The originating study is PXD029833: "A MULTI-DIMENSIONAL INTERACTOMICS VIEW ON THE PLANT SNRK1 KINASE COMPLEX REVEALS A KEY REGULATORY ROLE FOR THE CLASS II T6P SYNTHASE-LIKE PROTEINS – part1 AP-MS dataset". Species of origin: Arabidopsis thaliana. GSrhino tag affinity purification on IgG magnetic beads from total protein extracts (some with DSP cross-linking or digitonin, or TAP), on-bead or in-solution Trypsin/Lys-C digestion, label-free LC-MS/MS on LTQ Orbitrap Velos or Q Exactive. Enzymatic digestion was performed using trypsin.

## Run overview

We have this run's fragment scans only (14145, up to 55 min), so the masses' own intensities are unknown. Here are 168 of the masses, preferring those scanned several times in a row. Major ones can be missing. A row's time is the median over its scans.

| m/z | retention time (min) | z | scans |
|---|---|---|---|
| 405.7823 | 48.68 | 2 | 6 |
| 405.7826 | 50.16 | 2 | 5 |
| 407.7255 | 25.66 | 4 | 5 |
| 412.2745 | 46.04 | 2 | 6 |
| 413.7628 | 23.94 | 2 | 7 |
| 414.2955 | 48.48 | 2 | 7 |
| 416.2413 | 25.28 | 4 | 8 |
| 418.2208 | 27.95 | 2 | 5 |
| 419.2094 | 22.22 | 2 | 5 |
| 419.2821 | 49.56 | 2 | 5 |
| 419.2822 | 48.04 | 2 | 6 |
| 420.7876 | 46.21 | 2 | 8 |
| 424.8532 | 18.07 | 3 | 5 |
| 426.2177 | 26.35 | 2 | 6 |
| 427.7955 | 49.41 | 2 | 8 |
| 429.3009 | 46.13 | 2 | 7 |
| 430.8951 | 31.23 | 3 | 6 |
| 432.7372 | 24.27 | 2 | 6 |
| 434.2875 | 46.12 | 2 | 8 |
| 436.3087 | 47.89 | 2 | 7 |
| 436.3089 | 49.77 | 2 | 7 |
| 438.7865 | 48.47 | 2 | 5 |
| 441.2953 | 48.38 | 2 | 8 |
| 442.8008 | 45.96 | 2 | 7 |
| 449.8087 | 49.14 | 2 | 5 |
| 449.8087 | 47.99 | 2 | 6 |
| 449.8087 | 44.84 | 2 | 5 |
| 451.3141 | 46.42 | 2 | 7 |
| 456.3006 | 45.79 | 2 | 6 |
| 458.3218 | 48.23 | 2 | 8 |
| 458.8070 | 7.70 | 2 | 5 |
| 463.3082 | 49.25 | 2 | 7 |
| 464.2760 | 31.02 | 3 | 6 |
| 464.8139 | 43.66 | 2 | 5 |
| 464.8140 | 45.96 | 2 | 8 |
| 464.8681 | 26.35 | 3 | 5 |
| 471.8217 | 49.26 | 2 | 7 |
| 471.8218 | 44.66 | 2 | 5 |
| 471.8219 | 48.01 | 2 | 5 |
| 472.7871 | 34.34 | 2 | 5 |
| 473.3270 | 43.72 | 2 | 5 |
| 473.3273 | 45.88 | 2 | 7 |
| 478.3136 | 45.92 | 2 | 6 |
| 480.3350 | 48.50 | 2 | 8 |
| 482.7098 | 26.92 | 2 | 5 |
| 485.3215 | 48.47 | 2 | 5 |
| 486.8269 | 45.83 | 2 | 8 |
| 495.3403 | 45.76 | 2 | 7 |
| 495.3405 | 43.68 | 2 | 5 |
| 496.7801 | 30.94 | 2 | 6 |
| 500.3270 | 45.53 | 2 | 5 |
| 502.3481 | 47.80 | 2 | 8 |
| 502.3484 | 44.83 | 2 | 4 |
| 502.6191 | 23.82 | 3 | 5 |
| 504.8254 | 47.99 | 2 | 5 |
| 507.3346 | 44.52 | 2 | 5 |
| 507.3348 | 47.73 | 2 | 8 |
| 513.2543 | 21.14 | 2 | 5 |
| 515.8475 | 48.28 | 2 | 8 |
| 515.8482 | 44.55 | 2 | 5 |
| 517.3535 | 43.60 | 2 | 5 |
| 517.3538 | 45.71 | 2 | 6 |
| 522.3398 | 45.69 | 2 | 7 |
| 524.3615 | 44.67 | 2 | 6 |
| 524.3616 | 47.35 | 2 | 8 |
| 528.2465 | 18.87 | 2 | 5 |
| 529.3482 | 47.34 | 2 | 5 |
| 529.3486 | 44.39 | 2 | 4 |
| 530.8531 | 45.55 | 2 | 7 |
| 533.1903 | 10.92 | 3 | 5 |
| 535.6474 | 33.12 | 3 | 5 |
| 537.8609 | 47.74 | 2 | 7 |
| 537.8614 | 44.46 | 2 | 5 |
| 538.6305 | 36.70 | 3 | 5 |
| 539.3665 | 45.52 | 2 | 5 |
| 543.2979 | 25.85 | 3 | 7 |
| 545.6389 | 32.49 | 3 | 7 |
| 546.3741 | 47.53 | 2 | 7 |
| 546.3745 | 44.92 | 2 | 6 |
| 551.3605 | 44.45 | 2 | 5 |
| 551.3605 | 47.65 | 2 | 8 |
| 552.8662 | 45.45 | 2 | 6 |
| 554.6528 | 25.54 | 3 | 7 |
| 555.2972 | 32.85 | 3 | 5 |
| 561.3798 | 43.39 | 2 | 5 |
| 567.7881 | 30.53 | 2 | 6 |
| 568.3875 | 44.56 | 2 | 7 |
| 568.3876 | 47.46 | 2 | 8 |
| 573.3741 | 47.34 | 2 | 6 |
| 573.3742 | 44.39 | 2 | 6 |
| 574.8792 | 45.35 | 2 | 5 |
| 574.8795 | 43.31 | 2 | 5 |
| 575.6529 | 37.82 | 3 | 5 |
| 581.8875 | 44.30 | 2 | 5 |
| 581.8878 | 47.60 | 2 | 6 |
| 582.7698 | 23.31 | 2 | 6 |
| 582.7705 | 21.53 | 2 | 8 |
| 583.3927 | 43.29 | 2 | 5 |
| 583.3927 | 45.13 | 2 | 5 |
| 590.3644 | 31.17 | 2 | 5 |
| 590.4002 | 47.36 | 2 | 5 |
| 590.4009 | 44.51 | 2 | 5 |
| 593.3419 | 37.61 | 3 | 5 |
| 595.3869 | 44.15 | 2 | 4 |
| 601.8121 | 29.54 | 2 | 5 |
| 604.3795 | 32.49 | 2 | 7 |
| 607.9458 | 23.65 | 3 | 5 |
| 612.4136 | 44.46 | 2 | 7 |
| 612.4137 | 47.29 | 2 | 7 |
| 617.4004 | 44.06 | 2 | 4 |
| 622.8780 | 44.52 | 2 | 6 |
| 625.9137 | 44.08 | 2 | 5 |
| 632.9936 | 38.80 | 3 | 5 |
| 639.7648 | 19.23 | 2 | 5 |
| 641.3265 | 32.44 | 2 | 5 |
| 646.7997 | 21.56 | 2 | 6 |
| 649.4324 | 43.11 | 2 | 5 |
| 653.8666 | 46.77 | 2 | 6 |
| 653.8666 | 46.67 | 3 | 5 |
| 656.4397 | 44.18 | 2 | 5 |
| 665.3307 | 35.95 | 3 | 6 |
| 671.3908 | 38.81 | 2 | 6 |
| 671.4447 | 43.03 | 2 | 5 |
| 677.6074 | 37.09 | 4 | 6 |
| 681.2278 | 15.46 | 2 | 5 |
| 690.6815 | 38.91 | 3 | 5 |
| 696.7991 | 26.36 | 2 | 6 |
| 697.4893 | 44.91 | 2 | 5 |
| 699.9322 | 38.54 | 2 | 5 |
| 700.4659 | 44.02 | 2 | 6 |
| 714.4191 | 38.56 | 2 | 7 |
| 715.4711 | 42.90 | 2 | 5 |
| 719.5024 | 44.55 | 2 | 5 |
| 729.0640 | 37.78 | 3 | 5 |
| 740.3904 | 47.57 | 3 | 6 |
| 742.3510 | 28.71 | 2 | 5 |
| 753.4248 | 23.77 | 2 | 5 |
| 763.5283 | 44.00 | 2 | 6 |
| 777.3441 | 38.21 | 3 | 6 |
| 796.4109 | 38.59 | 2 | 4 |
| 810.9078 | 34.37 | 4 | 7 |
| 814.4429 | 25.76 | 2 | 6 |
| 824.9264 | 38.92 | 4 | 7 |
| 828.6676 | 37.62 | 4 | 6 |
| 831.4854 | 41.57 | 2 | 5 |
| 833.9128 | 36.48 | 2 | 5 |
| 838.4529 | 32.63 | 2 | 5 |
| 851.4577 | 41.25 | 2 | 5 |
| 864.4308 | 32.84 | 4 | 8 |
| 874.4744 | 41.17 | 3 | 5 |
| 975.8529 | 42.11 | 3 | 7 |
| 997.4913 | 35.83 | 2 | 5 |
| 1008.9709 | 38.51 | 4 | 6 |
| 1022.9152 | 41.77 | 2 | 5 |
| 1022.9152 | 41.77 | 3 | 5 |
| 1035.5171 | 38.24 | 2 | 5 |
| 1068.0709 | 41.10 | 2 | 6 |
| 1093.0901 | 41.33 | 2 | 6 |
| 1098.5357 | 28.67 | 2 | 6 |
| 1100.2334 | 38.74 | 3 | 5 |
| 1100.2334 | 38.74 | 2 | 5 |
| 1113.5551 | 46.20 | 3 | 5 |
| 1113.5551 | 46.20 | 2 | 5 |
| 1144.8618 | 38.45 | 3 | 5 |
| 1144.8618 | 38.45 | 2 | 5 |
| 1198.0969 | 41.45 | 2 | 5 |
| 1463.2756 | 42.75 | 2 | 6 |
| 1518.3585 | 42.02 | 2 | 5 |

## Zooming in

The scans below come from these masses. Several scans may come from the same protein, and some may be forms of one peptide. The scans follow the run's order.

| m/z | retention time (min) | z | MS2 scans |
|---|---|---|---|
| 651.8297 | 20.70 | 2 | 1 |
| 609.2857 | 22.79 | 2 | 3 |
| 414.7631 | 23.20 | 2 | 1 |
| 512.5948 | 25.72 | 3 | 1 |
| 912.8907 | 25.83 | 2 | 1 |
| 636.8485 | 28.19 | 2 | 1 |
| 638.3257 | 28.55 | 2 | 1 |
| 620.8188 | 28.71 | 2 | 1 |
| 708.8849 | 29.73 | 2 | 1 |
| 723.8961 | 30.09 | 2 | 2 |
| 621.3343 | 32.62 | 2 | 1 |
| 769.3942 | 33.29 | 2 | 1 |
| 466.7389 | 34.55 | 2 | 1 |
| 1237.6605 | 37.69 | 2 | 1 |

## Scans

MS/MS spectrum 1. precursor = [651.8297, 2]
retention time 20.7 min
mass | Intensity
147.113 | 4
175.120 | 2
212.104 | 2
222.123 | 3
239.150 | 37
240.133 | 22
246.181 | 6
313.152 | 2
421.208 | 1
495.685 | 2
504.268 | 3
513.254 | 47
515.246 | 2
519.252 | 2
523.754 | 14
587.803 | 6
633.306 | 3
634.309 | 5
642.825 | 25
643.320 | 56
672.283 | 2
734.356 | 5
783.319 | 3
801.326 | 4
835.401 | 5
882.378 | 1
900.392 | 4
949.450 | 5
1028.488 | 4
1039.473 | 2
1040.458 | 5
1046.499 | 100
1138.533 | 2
Assignments:
ion	m/z
y1 +K	147.113
y2 +V	246.181
y4 +EE	504.268
y5 +E	633.306
y6 +T	734.356
y7 +T	835.401
y8 +N	949.450
y9 +P	1046.499
y9^2+	523.754
y10^2+ +K	587.803
y9-H2O	1028.488
y9-NH3^2+	515.246
b2-H2O	239.150
b2-NH3	240.133
b9-H2O	1039.473
b9-NH3	1040.458
b10-H2O	1138.533
p-H2O^2+	642.825
p-NH3^2+	643.320
int(PN)	212.104
int(PNT)	313.152
int(PNTTEE)	672.283
Suggested sequence: QKPNTTEEEVK [very strong]
From: hypothetical protein (AT9943_LOCUS6782, A0A7G2ECG8)

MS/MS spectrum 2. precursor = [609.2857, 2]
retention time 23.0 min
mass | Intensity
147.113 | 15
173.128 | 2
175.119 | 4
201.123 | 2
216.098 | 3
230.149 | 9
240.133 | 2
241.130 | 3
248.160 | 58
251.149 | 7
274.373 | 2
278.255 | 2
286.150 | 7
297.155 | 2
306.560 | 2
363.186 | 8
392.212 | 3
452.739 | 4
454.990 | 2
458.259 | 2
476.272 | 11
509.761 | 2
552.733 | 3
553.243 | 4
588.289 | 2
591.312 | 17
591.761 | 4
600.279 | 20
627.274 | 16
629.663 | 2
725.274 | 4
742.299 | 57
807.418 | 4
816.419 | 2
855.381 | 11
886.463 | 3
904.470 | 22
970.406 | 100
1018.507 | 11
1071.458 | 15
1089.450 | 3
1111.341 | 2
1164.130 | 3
Assignments:
ion	m/z
y1 +K	147.113
y2 +T	248.160
y3 +D	363.186
y4 +I	476.272
b2 +RE	286.150
b5 +PED	627.274
b6 +D	742.299
b7 +I	855.381
b8 +D	970.406
b9 +T	1071.458
y2-H2O	230.149
y4-H2O	458.259
b6-NH3	725.274
p-H2O^2+	600.279
Suggested sequence: REPEDDIDTK [very strong]
From: Nucleolin 1 (NUCL1, Q9FVQ1)

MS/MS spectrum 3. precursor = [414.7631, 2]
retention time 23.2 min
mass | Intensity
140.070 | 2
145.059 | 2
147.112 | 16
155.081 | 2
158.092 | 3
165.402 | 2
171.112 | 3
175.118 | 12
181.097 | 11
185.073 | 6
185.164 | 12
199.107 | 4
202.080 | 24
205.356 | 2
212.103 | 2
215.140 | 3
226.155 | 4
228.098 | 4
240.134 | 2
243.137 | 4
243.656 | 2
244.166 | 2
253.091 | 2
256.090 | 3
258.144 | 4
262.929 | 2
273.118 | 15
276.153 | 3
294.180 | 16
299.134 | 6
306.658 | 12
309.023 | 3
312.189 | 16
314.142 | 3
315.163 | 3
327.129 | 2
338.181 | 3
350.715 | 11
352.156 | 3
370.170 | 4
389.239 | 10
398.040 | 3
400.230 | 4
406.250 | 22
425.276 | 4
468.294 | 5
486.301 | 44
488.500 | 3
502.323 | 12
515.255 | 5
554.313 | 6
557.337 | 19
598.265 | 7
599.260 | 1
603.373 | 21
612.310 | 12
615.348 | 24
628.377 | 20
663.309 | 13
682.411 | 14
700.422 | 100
Assignments:
ion	m/z
y1 +K	147.112
y2 +E	276.153
y3 +L	389.239
y4 +L	502.323
y5 +T	603.373
y6 +P	700.422
y6^2+	350.715
b2 +KP	226.155
b6	682.411
y2-H2O	258.144
p-NH3^2+	406.250
int(PTL-H2O)	294.180
int(PTL)	312.189
int(PTLL)	425.276
int(PTLLE)	554.313
Suggested sequence: KPTLLEK [very strong]
From: NUFIP (AXX17_At5g18230, A0A178UB40)

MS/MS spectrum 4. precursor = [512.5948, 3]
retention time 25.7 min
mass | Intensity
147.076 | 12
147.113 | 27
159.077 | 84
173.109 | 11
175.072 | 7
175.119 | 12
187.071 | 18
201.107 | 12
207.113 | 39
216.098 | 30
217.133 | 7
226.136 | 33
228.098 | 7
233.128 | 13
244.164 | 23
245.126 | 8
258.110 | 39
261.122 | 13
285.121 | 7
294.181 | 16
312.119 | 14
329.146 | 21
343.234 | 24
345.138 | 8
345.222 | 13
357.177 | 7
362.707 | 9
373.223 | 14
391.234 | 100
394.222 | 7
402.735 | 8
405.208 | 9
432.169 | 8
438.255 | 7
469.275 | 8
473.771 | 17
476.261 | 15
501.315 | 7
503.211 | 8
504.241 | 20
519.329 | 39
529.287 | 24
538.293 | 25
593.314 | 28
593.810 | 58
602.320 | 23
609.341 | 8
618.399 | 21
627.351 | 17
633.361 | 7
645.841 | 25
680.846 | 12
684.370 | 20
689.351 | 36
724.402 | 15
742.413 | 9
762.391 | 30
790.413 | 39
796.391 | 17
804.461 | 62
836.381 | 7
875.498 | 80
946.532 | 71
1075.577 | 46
Assignments:
ion	m/z
y1 +K	147.113
y2 +F	294.181
y3 +P	391.234
y4 +K	519.329
y5 +V	618.399
y6^2+ +A	345.222
y7 +D	804.461
y7^2+	402.735
y8 +A	875.498
y8^2+	438.255
y9 +A	946.532
y9^2+	473.771
y10 +E	1075.577
y10^2+	538.293
y11^2+ +Q	602.320
y12^2+ +S	645.841
y13^2+ +S	689.351
b2 +SA	159.077
y3-H2O	373.223
y4-H2O	501.315
y7-NH3^2+	394.222
y10-H2O^2+	529.287
y11-H2O^2+	593.314
y11-NH3^2+	593.810
y13-NH3^2+	680.846
b3-H2O	228.098
int(SS-CO)	147.076
int(SS)	175.072
int(AD)	187.071
int(SQ)	216.098
int(QE)	258.110
int(QEA)	329.146
int(SQE)	345.138
int(ADAV)	357.177
int(SSQE)	432.169
Suggested sequence: SASSQEAADAVKPFK [very strong]
From: G patch domain-containing protein TGH (TGH, Q8GXN9)

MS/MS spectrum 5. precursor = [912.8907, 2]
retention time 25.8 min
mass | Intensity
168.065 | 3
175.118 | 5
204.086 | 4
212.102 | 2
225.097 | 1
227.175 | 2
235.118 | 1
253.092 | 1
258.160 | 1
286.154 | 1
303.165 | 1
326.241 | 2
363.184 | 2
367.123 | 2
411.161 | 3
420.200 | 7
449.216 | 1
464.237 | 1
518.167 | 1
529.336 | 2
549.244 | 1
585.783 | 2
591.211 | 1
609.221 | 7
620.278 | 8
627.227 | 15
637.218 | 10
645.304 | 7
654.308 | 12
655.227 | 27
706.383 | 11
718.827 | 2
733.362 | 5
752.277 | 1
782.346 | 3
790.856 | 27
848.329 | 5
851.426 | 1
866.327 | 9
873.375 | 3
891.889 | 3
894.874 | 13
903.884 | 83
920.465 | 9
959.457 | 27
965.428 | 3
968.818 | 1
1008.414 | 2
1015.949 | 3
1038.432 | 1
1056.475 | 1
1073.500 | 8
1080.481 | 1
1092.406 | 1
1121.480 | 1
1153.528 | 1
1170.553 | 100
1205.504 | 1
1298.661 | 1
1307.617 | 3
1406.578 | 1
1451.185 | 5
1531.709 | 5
Assignments:
ion	m/z
y1 +R	175.118
y3 +MN	420.200
y4 +E	549.244
y5 +A	620.278
y6 +I	733.362
y8 +PE	959.457
y9 +N	1073.500
y10 +P	1170.553
y10^2+	585.783
y11 +H	1307.617
y11^2+	654.308
y14^2+ +GTD	790.856
b5	518.167
b6 +H	655.227
b7 +P	752.277
b8 +N	866.327
b10 +PE	1092.406
b11 +I	1205.504
y9-NH3	1056.475
y10-NH3	1153.528
y11-H2O^2+	645.304
y14-NH3^2+	782.346
b6-H2O	637.218
p-H2O^2+	903.884
int(PN)	212.102
int(DH-CO)	225.097
int(HP)	235.118
int(DH)	253.092
int(GTDH)	411.161
Suggested sequence: EDGTDHPNPEIAEMNR [very strong]
From: Pre-mRNA-splicing factor 38 (PRP38, Q8LB54)

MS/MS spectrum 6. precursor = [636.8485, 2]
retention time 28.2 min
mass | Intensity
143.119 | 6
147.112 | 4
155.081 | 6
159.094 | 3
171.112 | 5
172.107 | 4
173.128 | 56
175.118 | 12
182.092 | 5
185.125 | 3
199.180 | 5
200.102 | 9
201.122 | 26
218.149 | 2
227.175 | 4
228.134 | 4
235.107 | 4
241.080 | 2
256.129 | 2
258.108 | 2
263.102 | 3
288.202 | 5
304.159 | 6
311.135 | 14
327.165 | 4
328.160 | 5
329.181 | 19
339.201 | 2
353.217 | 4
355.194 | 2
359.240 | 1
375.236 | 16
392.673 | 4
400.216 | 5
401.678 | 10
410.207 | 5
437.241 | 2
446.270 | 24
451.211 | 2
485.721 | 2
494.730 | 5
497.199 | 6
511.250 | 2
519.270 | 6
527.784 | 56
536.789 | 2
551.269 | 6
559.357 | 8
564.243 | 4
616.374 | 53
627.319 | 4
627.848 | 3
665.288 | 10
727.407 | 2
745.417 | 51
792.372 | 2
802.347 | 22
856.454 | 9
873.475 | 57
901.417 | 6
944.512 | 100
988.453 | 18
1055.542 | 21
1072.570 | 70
Assignments:
ion	m/z
y1 +R	175.118
y2 +L	288.202
y3 +S	375.236
y4 +A	446.270
y5 +L	559.357
y6 +G	616.374
y7 +E	745.417
y8 +Q	873.475
y8^2+	437.241
y9 +A	944.512
y10 +Q	1072.570
y10^2+	536.789
b2 +TV	201.122
b3 +Q	329.181
b4 +A	400.216
y7-H2O	727.407
y8-NH3	856.454
y10-NH3	1055.542
y10-H2O^2+	527.784
b5-NH3	511.250
a2	173.128
int(GL-CO)	143.119
int(GL)	171.112
int(QA-CO)	172.107
int(QA)	200.102
int(VQ)	228.134
int(QE)	258.108
int(QAQ)	328.160
Suggested sequence: TVQAQEGLASLR [very strong]
From: Cell division protein FtsZ homolog 2-1, chloroplastic (FTSZ2-1, O82533)

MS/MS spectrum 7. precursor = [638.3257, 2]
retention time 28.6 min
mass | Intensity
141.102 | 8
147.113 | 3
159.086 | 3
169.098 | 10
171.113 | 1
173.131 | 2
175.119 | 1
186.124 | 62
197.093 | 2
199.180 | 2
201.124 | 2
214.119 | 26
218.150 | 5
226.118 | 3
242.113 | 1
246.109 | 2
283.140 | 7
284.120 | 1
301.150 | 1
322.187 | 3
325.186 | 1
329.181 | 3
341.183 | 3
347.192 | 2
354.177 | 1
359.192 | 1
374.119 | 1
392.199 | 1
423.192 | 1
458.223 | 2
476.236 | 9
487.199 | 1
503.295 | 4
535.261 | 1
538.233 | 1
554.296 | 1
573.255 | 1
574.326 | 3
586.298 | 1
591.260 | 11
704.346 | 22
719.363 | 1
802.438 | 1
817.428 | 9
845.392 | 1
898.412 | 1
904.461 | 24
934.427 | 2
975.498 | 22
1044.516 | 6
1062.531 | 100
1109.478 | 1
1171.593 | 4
Assignments:
ion	m/z
y1 +K	147.113
y2 +A	218.150
y3 +E	347.192
y4 +E	476.236
y5 +D	591.260
y6 +L	704.346
y7 +I	817.428
y8 +S	904.461
y9 +A	975.498
y10 +S	1062.531
b2 +NV	214.119
b3 +S	301.150
y2-NH3	201.124
y3-H2O	329.181
y4-H2O	458.223
y5-H2O	573.255
y10-H2O	1044.516
b2-NH3	197.093
b3-H2O	283.140
b3-NH3	284.120
b4-H2O	354.177
b6-H2O	554.296
a2	186.124
int(SAS)	246.109
int(SASI)	359.192
int(DEE)	374.119
int(LDEE)	487.199
Suggested sequence: NVSASILDEEAK [very strong]
From: NUFIP (AXX17_At5g18230, A0A178UB40)

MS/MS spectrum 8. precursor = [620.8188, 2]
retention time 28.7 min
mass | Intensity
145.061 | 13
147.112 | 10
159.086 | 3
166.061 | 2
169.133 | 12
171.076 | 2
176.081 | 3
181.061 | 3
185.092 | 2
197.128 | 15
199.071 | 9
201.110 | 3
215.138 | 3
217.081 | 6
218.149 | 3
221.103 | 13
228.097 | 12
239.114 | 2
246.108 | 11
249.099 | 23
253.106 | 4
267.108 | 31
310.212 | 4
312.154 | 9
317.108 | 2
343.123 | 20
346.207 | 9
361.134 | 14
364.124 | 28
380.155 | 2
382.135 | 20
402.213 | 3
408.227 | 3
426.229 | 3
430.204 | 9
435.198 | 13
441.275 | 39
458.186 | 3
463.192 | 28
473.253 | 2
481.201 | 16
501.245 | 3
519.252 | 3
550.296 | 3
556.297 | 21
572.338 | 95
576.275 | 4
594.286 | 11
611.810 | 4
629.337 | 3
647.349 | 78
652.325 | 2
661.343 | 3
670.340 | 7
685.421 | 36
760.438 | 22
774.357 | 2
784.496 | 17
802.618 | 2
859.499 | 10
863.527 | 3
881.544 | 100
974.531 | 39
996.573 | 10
Assignments:
ion	m/z
y1 +K	147.112
y2 +A	218.149
y4 +GA	346.207
y6 +GF	550.296
y7 +P	647.349
y8 +L	760.438
y9 +V	859.499
y10 +D	974.531
y11^2+ +H	556.297
b2 +EH	267.108
b3 +D	382.135
b4 +V	481.201
b5 +L	594.286
b2-H2O	249.099
b3-H2O	364.124
b4-H2O	463.192
b5-H2O	576.275
a2	239.114
p-H2O^2+	611.810
int(VLP)	310.212
int(PGFGA)	430.204
int(PGFGAA)	501.245
Suggested sequence: EHDVLPGFGAAK [very strong]
From: G patch domain-containing protein TGH (TGH, Q8GXN9)

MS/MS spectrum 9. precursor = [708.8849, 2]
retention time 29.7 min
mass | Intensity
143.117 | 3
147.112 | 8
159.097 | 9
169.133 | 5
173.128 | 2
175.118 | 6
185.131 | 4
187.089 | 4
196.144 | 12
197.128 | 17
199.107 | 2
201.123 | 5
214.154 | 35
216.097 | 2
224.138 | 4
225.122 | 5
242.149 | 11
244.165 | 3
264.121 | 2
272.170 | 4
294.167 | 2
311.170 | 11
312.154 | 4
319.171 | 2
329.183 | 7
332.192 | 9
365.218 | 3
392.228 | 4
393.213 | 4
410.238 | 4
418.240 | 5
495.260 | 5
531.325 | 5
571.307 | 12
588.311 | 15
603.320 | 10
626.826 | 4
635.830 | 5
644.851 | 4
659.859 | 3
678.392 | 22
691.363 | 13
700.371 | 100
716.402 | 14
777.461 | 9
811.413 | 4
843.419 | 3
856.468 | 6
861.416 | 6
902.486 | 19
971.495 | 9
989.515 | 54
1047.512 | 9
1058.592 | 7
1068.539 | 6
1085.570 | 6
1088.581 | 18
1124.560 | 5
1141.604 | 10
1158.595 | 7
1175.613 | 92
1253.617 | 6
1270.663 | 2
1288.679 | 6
Assignments:
ion	m/z
y1 +K	147.112
y3 +GQ	332.192
y5 +RD	603.320
y6 +L	716.402
y7 +W	902.486
y8 +S	989.515
y8^2+	495.260
y9 +V	1088.581
y10 +S	1175.613
y10^2+	588.311
y11^2+ +I	644.851
b2 +QI	242.149
b3 +S	329.183
b9	1085.570
b11^2+ +GQ	635.830
y8-H2O	971.495
y10-NH3	1158.595
b2-H2O	224.138
b2-NH3	225.122
b3-H2O	311.170
b3-NH3	312.154
b4-H2O	410.238
b9-NH3	1068.539
b11-NH3	1253.617
b11-H2O^2+	626.826
a2	214.154
p-NH3^2+	700.371
int(IS-CO)	173.128
int(IS)	201.123
Suggested sequence: QISVSWLRDGQK [very strong]

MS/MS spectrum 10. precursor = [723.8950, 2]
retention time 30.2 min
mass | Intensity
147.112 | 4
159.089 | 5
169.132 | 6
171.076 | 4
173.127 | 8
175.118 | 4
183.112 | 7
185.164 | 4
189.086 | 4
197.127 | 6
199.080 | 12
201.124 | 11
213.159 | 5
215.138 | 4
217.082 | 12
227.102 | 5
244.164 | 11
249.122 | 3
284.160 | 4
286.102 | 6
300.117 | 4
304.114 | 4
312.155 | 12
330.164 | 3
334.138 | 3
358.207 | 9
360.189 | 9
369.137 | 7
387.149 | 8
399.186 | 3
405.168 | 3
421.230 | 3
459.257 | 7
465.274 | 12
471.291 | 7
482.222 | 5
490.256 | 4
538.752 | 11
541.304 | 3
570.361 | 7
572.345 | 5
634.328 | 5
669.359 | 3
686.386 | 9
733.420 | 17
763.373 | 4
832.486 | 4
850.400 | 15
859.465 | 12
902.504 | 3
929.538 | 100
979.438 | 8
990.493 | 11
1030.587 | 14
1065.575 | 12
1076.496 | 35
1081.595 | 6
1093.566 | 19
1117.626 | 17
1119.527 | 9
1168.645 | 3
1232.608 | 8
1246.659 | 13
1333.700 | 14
Assignments:
ion	m/z
y1 +K	147.112
y2 +P	244.164
y3 +N	358.207
y4 +L	471.291
y5 +V	570.361
y6 +Y	733.420
y7 +V	832.486
y8 +P	929.538
y8^2+	465.274
y9 +T	1030.587
y10 +S	1117.626
y11 +E	1246.659
y12 +S	1333.700
b2 +IS	201.124
b3 +E	330.164
b2-H2O	183.112
b3-H2O	312.155
b4-H2O	399.186
a2	173.127
int(PV-CO)	169.132
int(ST-H2O)	171.076
int(VL-CO)	185.164
int(ST)	189.086
int(PV)	197.127
int(VL)	213.159
int(SE)	217.082
int(SES-H2O)	286.102
int(SES)	304.114
int(PVY)	360.189
int(PVYV)	459.257
int(PVYVL)	572.345
int(PVYVLN)	686.386
Suggested sequence: ISESTPVYVLNPK [very strong]
From: G patch domain-containing protein TGH (TGH, Q8GXN9)

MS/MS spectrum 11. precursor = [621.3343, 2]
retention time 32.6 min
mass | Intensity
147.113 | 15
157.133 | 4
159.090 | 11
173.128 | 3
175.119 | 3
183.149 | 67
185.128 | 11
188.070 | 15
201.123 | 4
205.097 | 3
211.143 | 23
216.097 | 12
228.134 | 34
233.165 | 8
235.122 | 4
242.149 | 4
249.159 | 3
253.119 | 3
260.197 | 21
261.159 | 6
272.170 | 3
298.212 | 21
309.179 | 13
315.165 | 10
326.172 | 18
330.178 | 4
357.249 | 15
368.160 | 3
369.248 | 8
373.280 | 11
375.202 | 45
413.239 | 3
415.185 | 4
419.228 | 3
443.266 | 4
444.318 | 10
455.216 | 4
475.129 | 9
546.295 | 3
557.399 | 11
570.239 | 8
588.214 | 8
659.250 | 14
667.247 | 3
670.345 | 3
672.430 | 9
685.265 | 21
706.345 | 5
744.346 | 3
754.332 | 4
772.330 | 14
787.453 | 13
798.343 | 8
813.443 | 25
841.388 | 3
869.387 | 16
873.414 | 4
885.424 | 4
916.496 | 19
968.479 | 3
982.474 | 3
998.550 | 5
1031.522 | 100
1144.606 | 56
Assignments:
ion	m/z
y1 +K	147.113
y2 +L	260.197
y3 +L	373.280
y4 +A	444.318
y5 +I	557.399
y6 +D	672.430
y7 +D	787.453
y8 +E	916.496
y9 +D	1031.522
y10 +L	1144.606
b2 +PL	211.143
b3 +D	326.172
b4 +E	455.216
b5 +D	570.239
b6 +D	685.265
b7 +I	798.343
b8 +A	869.387
b9 +L	982.474
a2	183.149
a8	841.388
int(IA-CO)	157.133
int(IA)	185.128
int(IAL)	298.212
int(DIAL)	413.239
int(DEDD)	475.129
Suggested sequence: PLDEDDIALLK [very strong]
From: 26S proteasome regulatory subunit 7 homolog A (RPT1A, Q9SSB5)

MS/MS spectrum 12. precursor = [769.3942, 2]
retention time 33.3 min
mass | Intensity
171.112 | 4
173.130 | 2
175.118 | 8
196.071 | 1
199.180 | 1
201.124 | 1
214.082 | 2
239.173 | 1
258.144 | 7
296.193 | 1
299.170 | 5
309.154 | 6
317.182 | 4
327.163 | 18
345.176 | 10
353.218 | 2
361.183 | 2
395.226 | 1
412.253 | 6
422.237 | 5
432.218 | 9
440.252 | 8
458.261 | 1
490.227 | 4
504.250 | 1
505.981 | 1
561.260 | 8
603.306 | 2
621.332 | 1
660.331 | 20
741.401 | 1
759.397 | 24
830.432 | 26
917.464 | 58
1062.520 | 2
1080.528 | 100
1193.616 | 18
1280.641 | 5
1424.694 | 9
Assignments:
ion	m/z
y1 +R	175.118
y3 +AD	361.183
y4 +A	432.218
y5 +E	561.260
y6 +V	660.331
y7 +V	759.397
y8 +A	830.432
y9 +S	917.464
y10 +Y	1080.528
y11 +I	1193.616
y12 +S	1280.641
y14 +GS	1424.694
b2 +IG	171.112
b3 +S	258.144
b4 +S	345.176
b5 +I	458.261
y10-H2O	1062.520
b4-H2O	327.163
b5-H2O	440.252
b6-H2O	603.306
a4	317.182
int(SI)	201.124
Suggested sequence: IGSSIYSAVVEAADR [very strong]
From: UBP1-associated proteins 1A (UBA1A, Q9SHZ6)

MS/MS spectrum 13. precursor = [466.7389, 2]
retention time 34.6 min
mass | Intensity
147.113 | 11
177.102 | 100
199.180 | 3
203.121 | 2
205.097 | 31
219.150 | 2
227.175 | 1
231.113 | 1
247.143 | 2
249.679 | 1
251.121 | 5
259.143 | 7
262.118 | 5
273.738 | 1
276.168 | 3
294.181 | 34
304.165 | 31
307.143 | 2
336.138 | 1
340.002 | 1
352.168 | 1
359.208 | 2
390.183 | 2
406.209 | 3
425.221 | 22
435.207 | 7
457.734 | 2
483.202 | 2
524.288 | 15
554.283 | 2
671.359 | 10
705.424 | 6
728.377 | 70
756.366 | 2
Assignments:
ion	m/z
y1 +K	147.113
y2 +F	294.181
y3 +M	425.221
y4 +V	524.288
y5 +F	671.359
y6 +G	728.377
b2 +GF	205.097
b3 +G	262.118
y2-H2O	276.168
a2	177.102
p-H2O^2+	457.734
int(VM-CO)	203.121
int(FV-CO)	219.150
int(VM)	231.113
int(FV)	247.143
int(GFV)	304.165
int(FGF)	352.168
int(GFVM)	435.207
Suggested sequence: GFGFVMFK [very strong]
From: UBP1-associated proteins 1A (UBA1A, Q9SHZ6)

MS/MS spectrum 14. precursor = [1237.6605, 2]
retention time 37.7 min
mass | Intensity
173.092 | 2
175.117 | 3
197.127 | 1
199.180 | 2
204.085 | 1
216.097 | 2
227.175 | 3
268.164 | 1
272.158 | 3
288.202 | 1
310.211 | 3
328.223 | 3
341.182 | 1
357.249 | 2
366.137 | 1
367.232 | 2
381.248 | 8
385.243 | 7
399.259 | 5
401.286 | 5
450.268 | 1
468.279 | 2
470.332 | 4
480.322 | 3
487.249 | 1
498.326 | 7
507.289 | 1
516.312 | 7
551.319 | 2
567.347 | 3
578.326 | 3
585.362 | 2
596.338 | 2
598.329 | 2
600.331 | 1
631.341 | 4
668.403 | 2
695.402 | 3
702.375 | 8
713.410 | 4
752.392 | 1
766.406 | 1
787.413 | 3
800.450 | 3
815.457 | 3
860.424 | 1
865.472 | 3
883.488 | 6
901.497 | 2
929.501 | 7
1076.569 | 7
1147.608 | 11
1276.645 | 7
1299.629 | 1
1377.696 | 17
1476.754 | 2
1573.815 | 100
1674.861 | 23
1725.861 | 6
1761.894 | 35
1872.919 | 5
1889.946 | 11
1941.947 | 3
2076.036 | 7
Assignments:
ion	m/z
y1 +R	175.117
y2 +L	288.202
y3 +I	401.286
y4 +D	516.312
y5 +D	631.341
y6 +A	702.375
y7 +L	815.457
y8 +N	929.501
y9 +F	1076.569
y10 +A	1147.608
y11 +E	1276.645
y12 +T	1377.696
y13 +V	1476.754
y14 +P	1573.815
y14^2+	787.413
y15 +T	1674.861
y16 +S	1761.894
y17 +Q	1889.946
y19 +VS	2076.036
b2 +LL	227.175
b3 +T	328.223
b4 +A	399.259
b5 +V	498.326
b6 +S	585.362
b7 +Q	713.410
b8 +S	800.450
b9 +T	901.497
y17-NH3	1872.919
b3-H2O	310.211
b4-H2O	381.248
b5-H2O	480.322
b6-H2O	567.347
b7-H2O	695.402
b9-H2O	883.488
a2	199.180
a5	470.332
int(TA)	173.092
int(PV)	197.127
int(SQ)	216.097
int(TAV)	272.158
int(LTAV)	385.243
Suggested sequence: LLTAVSQSTPVTEAFNLADDILR [very strong]
From: Cell division protein FtsZ homolog 2-1, chloroplastic (FTSZ2-1, O82533)

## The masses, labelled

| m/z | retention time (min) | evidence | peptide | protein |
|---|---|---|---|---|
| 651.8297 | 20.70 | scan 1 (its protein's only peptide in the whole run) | QKPNTTEEEVK | hypothetical protein (A0A7G2ECG8) (rests on one peptide) |
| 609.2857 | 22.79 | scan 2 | REPEDDIDTK | NUCL1 |
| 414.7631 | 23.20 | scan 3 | KPTLLEK | NUFIP (A0A178UB40) |
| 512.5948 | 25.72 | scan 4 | SASSQEAADAVKPFK | TGH |
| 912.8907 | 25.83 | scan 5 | EDGTDHPNPEIAEMNR | PRP38 |
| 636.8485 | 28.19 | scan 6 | TVQAQEGLASLR | FTSZ2-1 |
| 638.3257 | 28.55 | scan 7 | NVSASILDEEAK | NUFIP (A0A178UB40) |
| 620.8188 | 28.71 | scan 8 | EHDVLPGFGAAK | TGH |
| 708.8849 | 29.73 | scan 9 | QISVSWLRDGQK | - |
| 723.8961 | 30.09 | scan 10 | ISESTPVYVLNPK | TGH |
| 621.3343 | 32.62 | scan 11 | PLDEDDIALLK | RPT1A |
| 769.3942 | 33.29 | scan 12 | IGSSIYSAVVEAADR | UBA1A |
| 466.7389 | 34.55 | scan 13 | GFGFVMFK | UBA1A |
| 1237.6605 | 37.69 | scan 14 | LLTAVSQSTPVTEAFNLADDILR | FTSZ2-1 |

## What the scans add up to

- Scans 3 and 7: 2 peptides of NUFIP (AXX17_At5g18230, A0A178UB40). These scans cover residues 287-298 and 385-391 of its 470 residues.
- Scans 4, 8 and 10: 3 peptides of G patch domain-containing protein TGH (TGH, Q8GXN9). These scans cover residues 227-239, 341-352 and 520-534 of its 930 residues.
- Scans 6 and 14: 2 peptides of Cell division protein FtsZ homolog 2-1, chloroplastic (FTSZ2-1, O82533). These scans cover residues 253-264 and 278-300 of its 478 residues.
- Scans 12 and 13: 2 peptides of UBP1-associated proteins 1A (UBA1A, Q9SHZ6). These scans cover residues 85-99 and 146-153 of its 343 residues.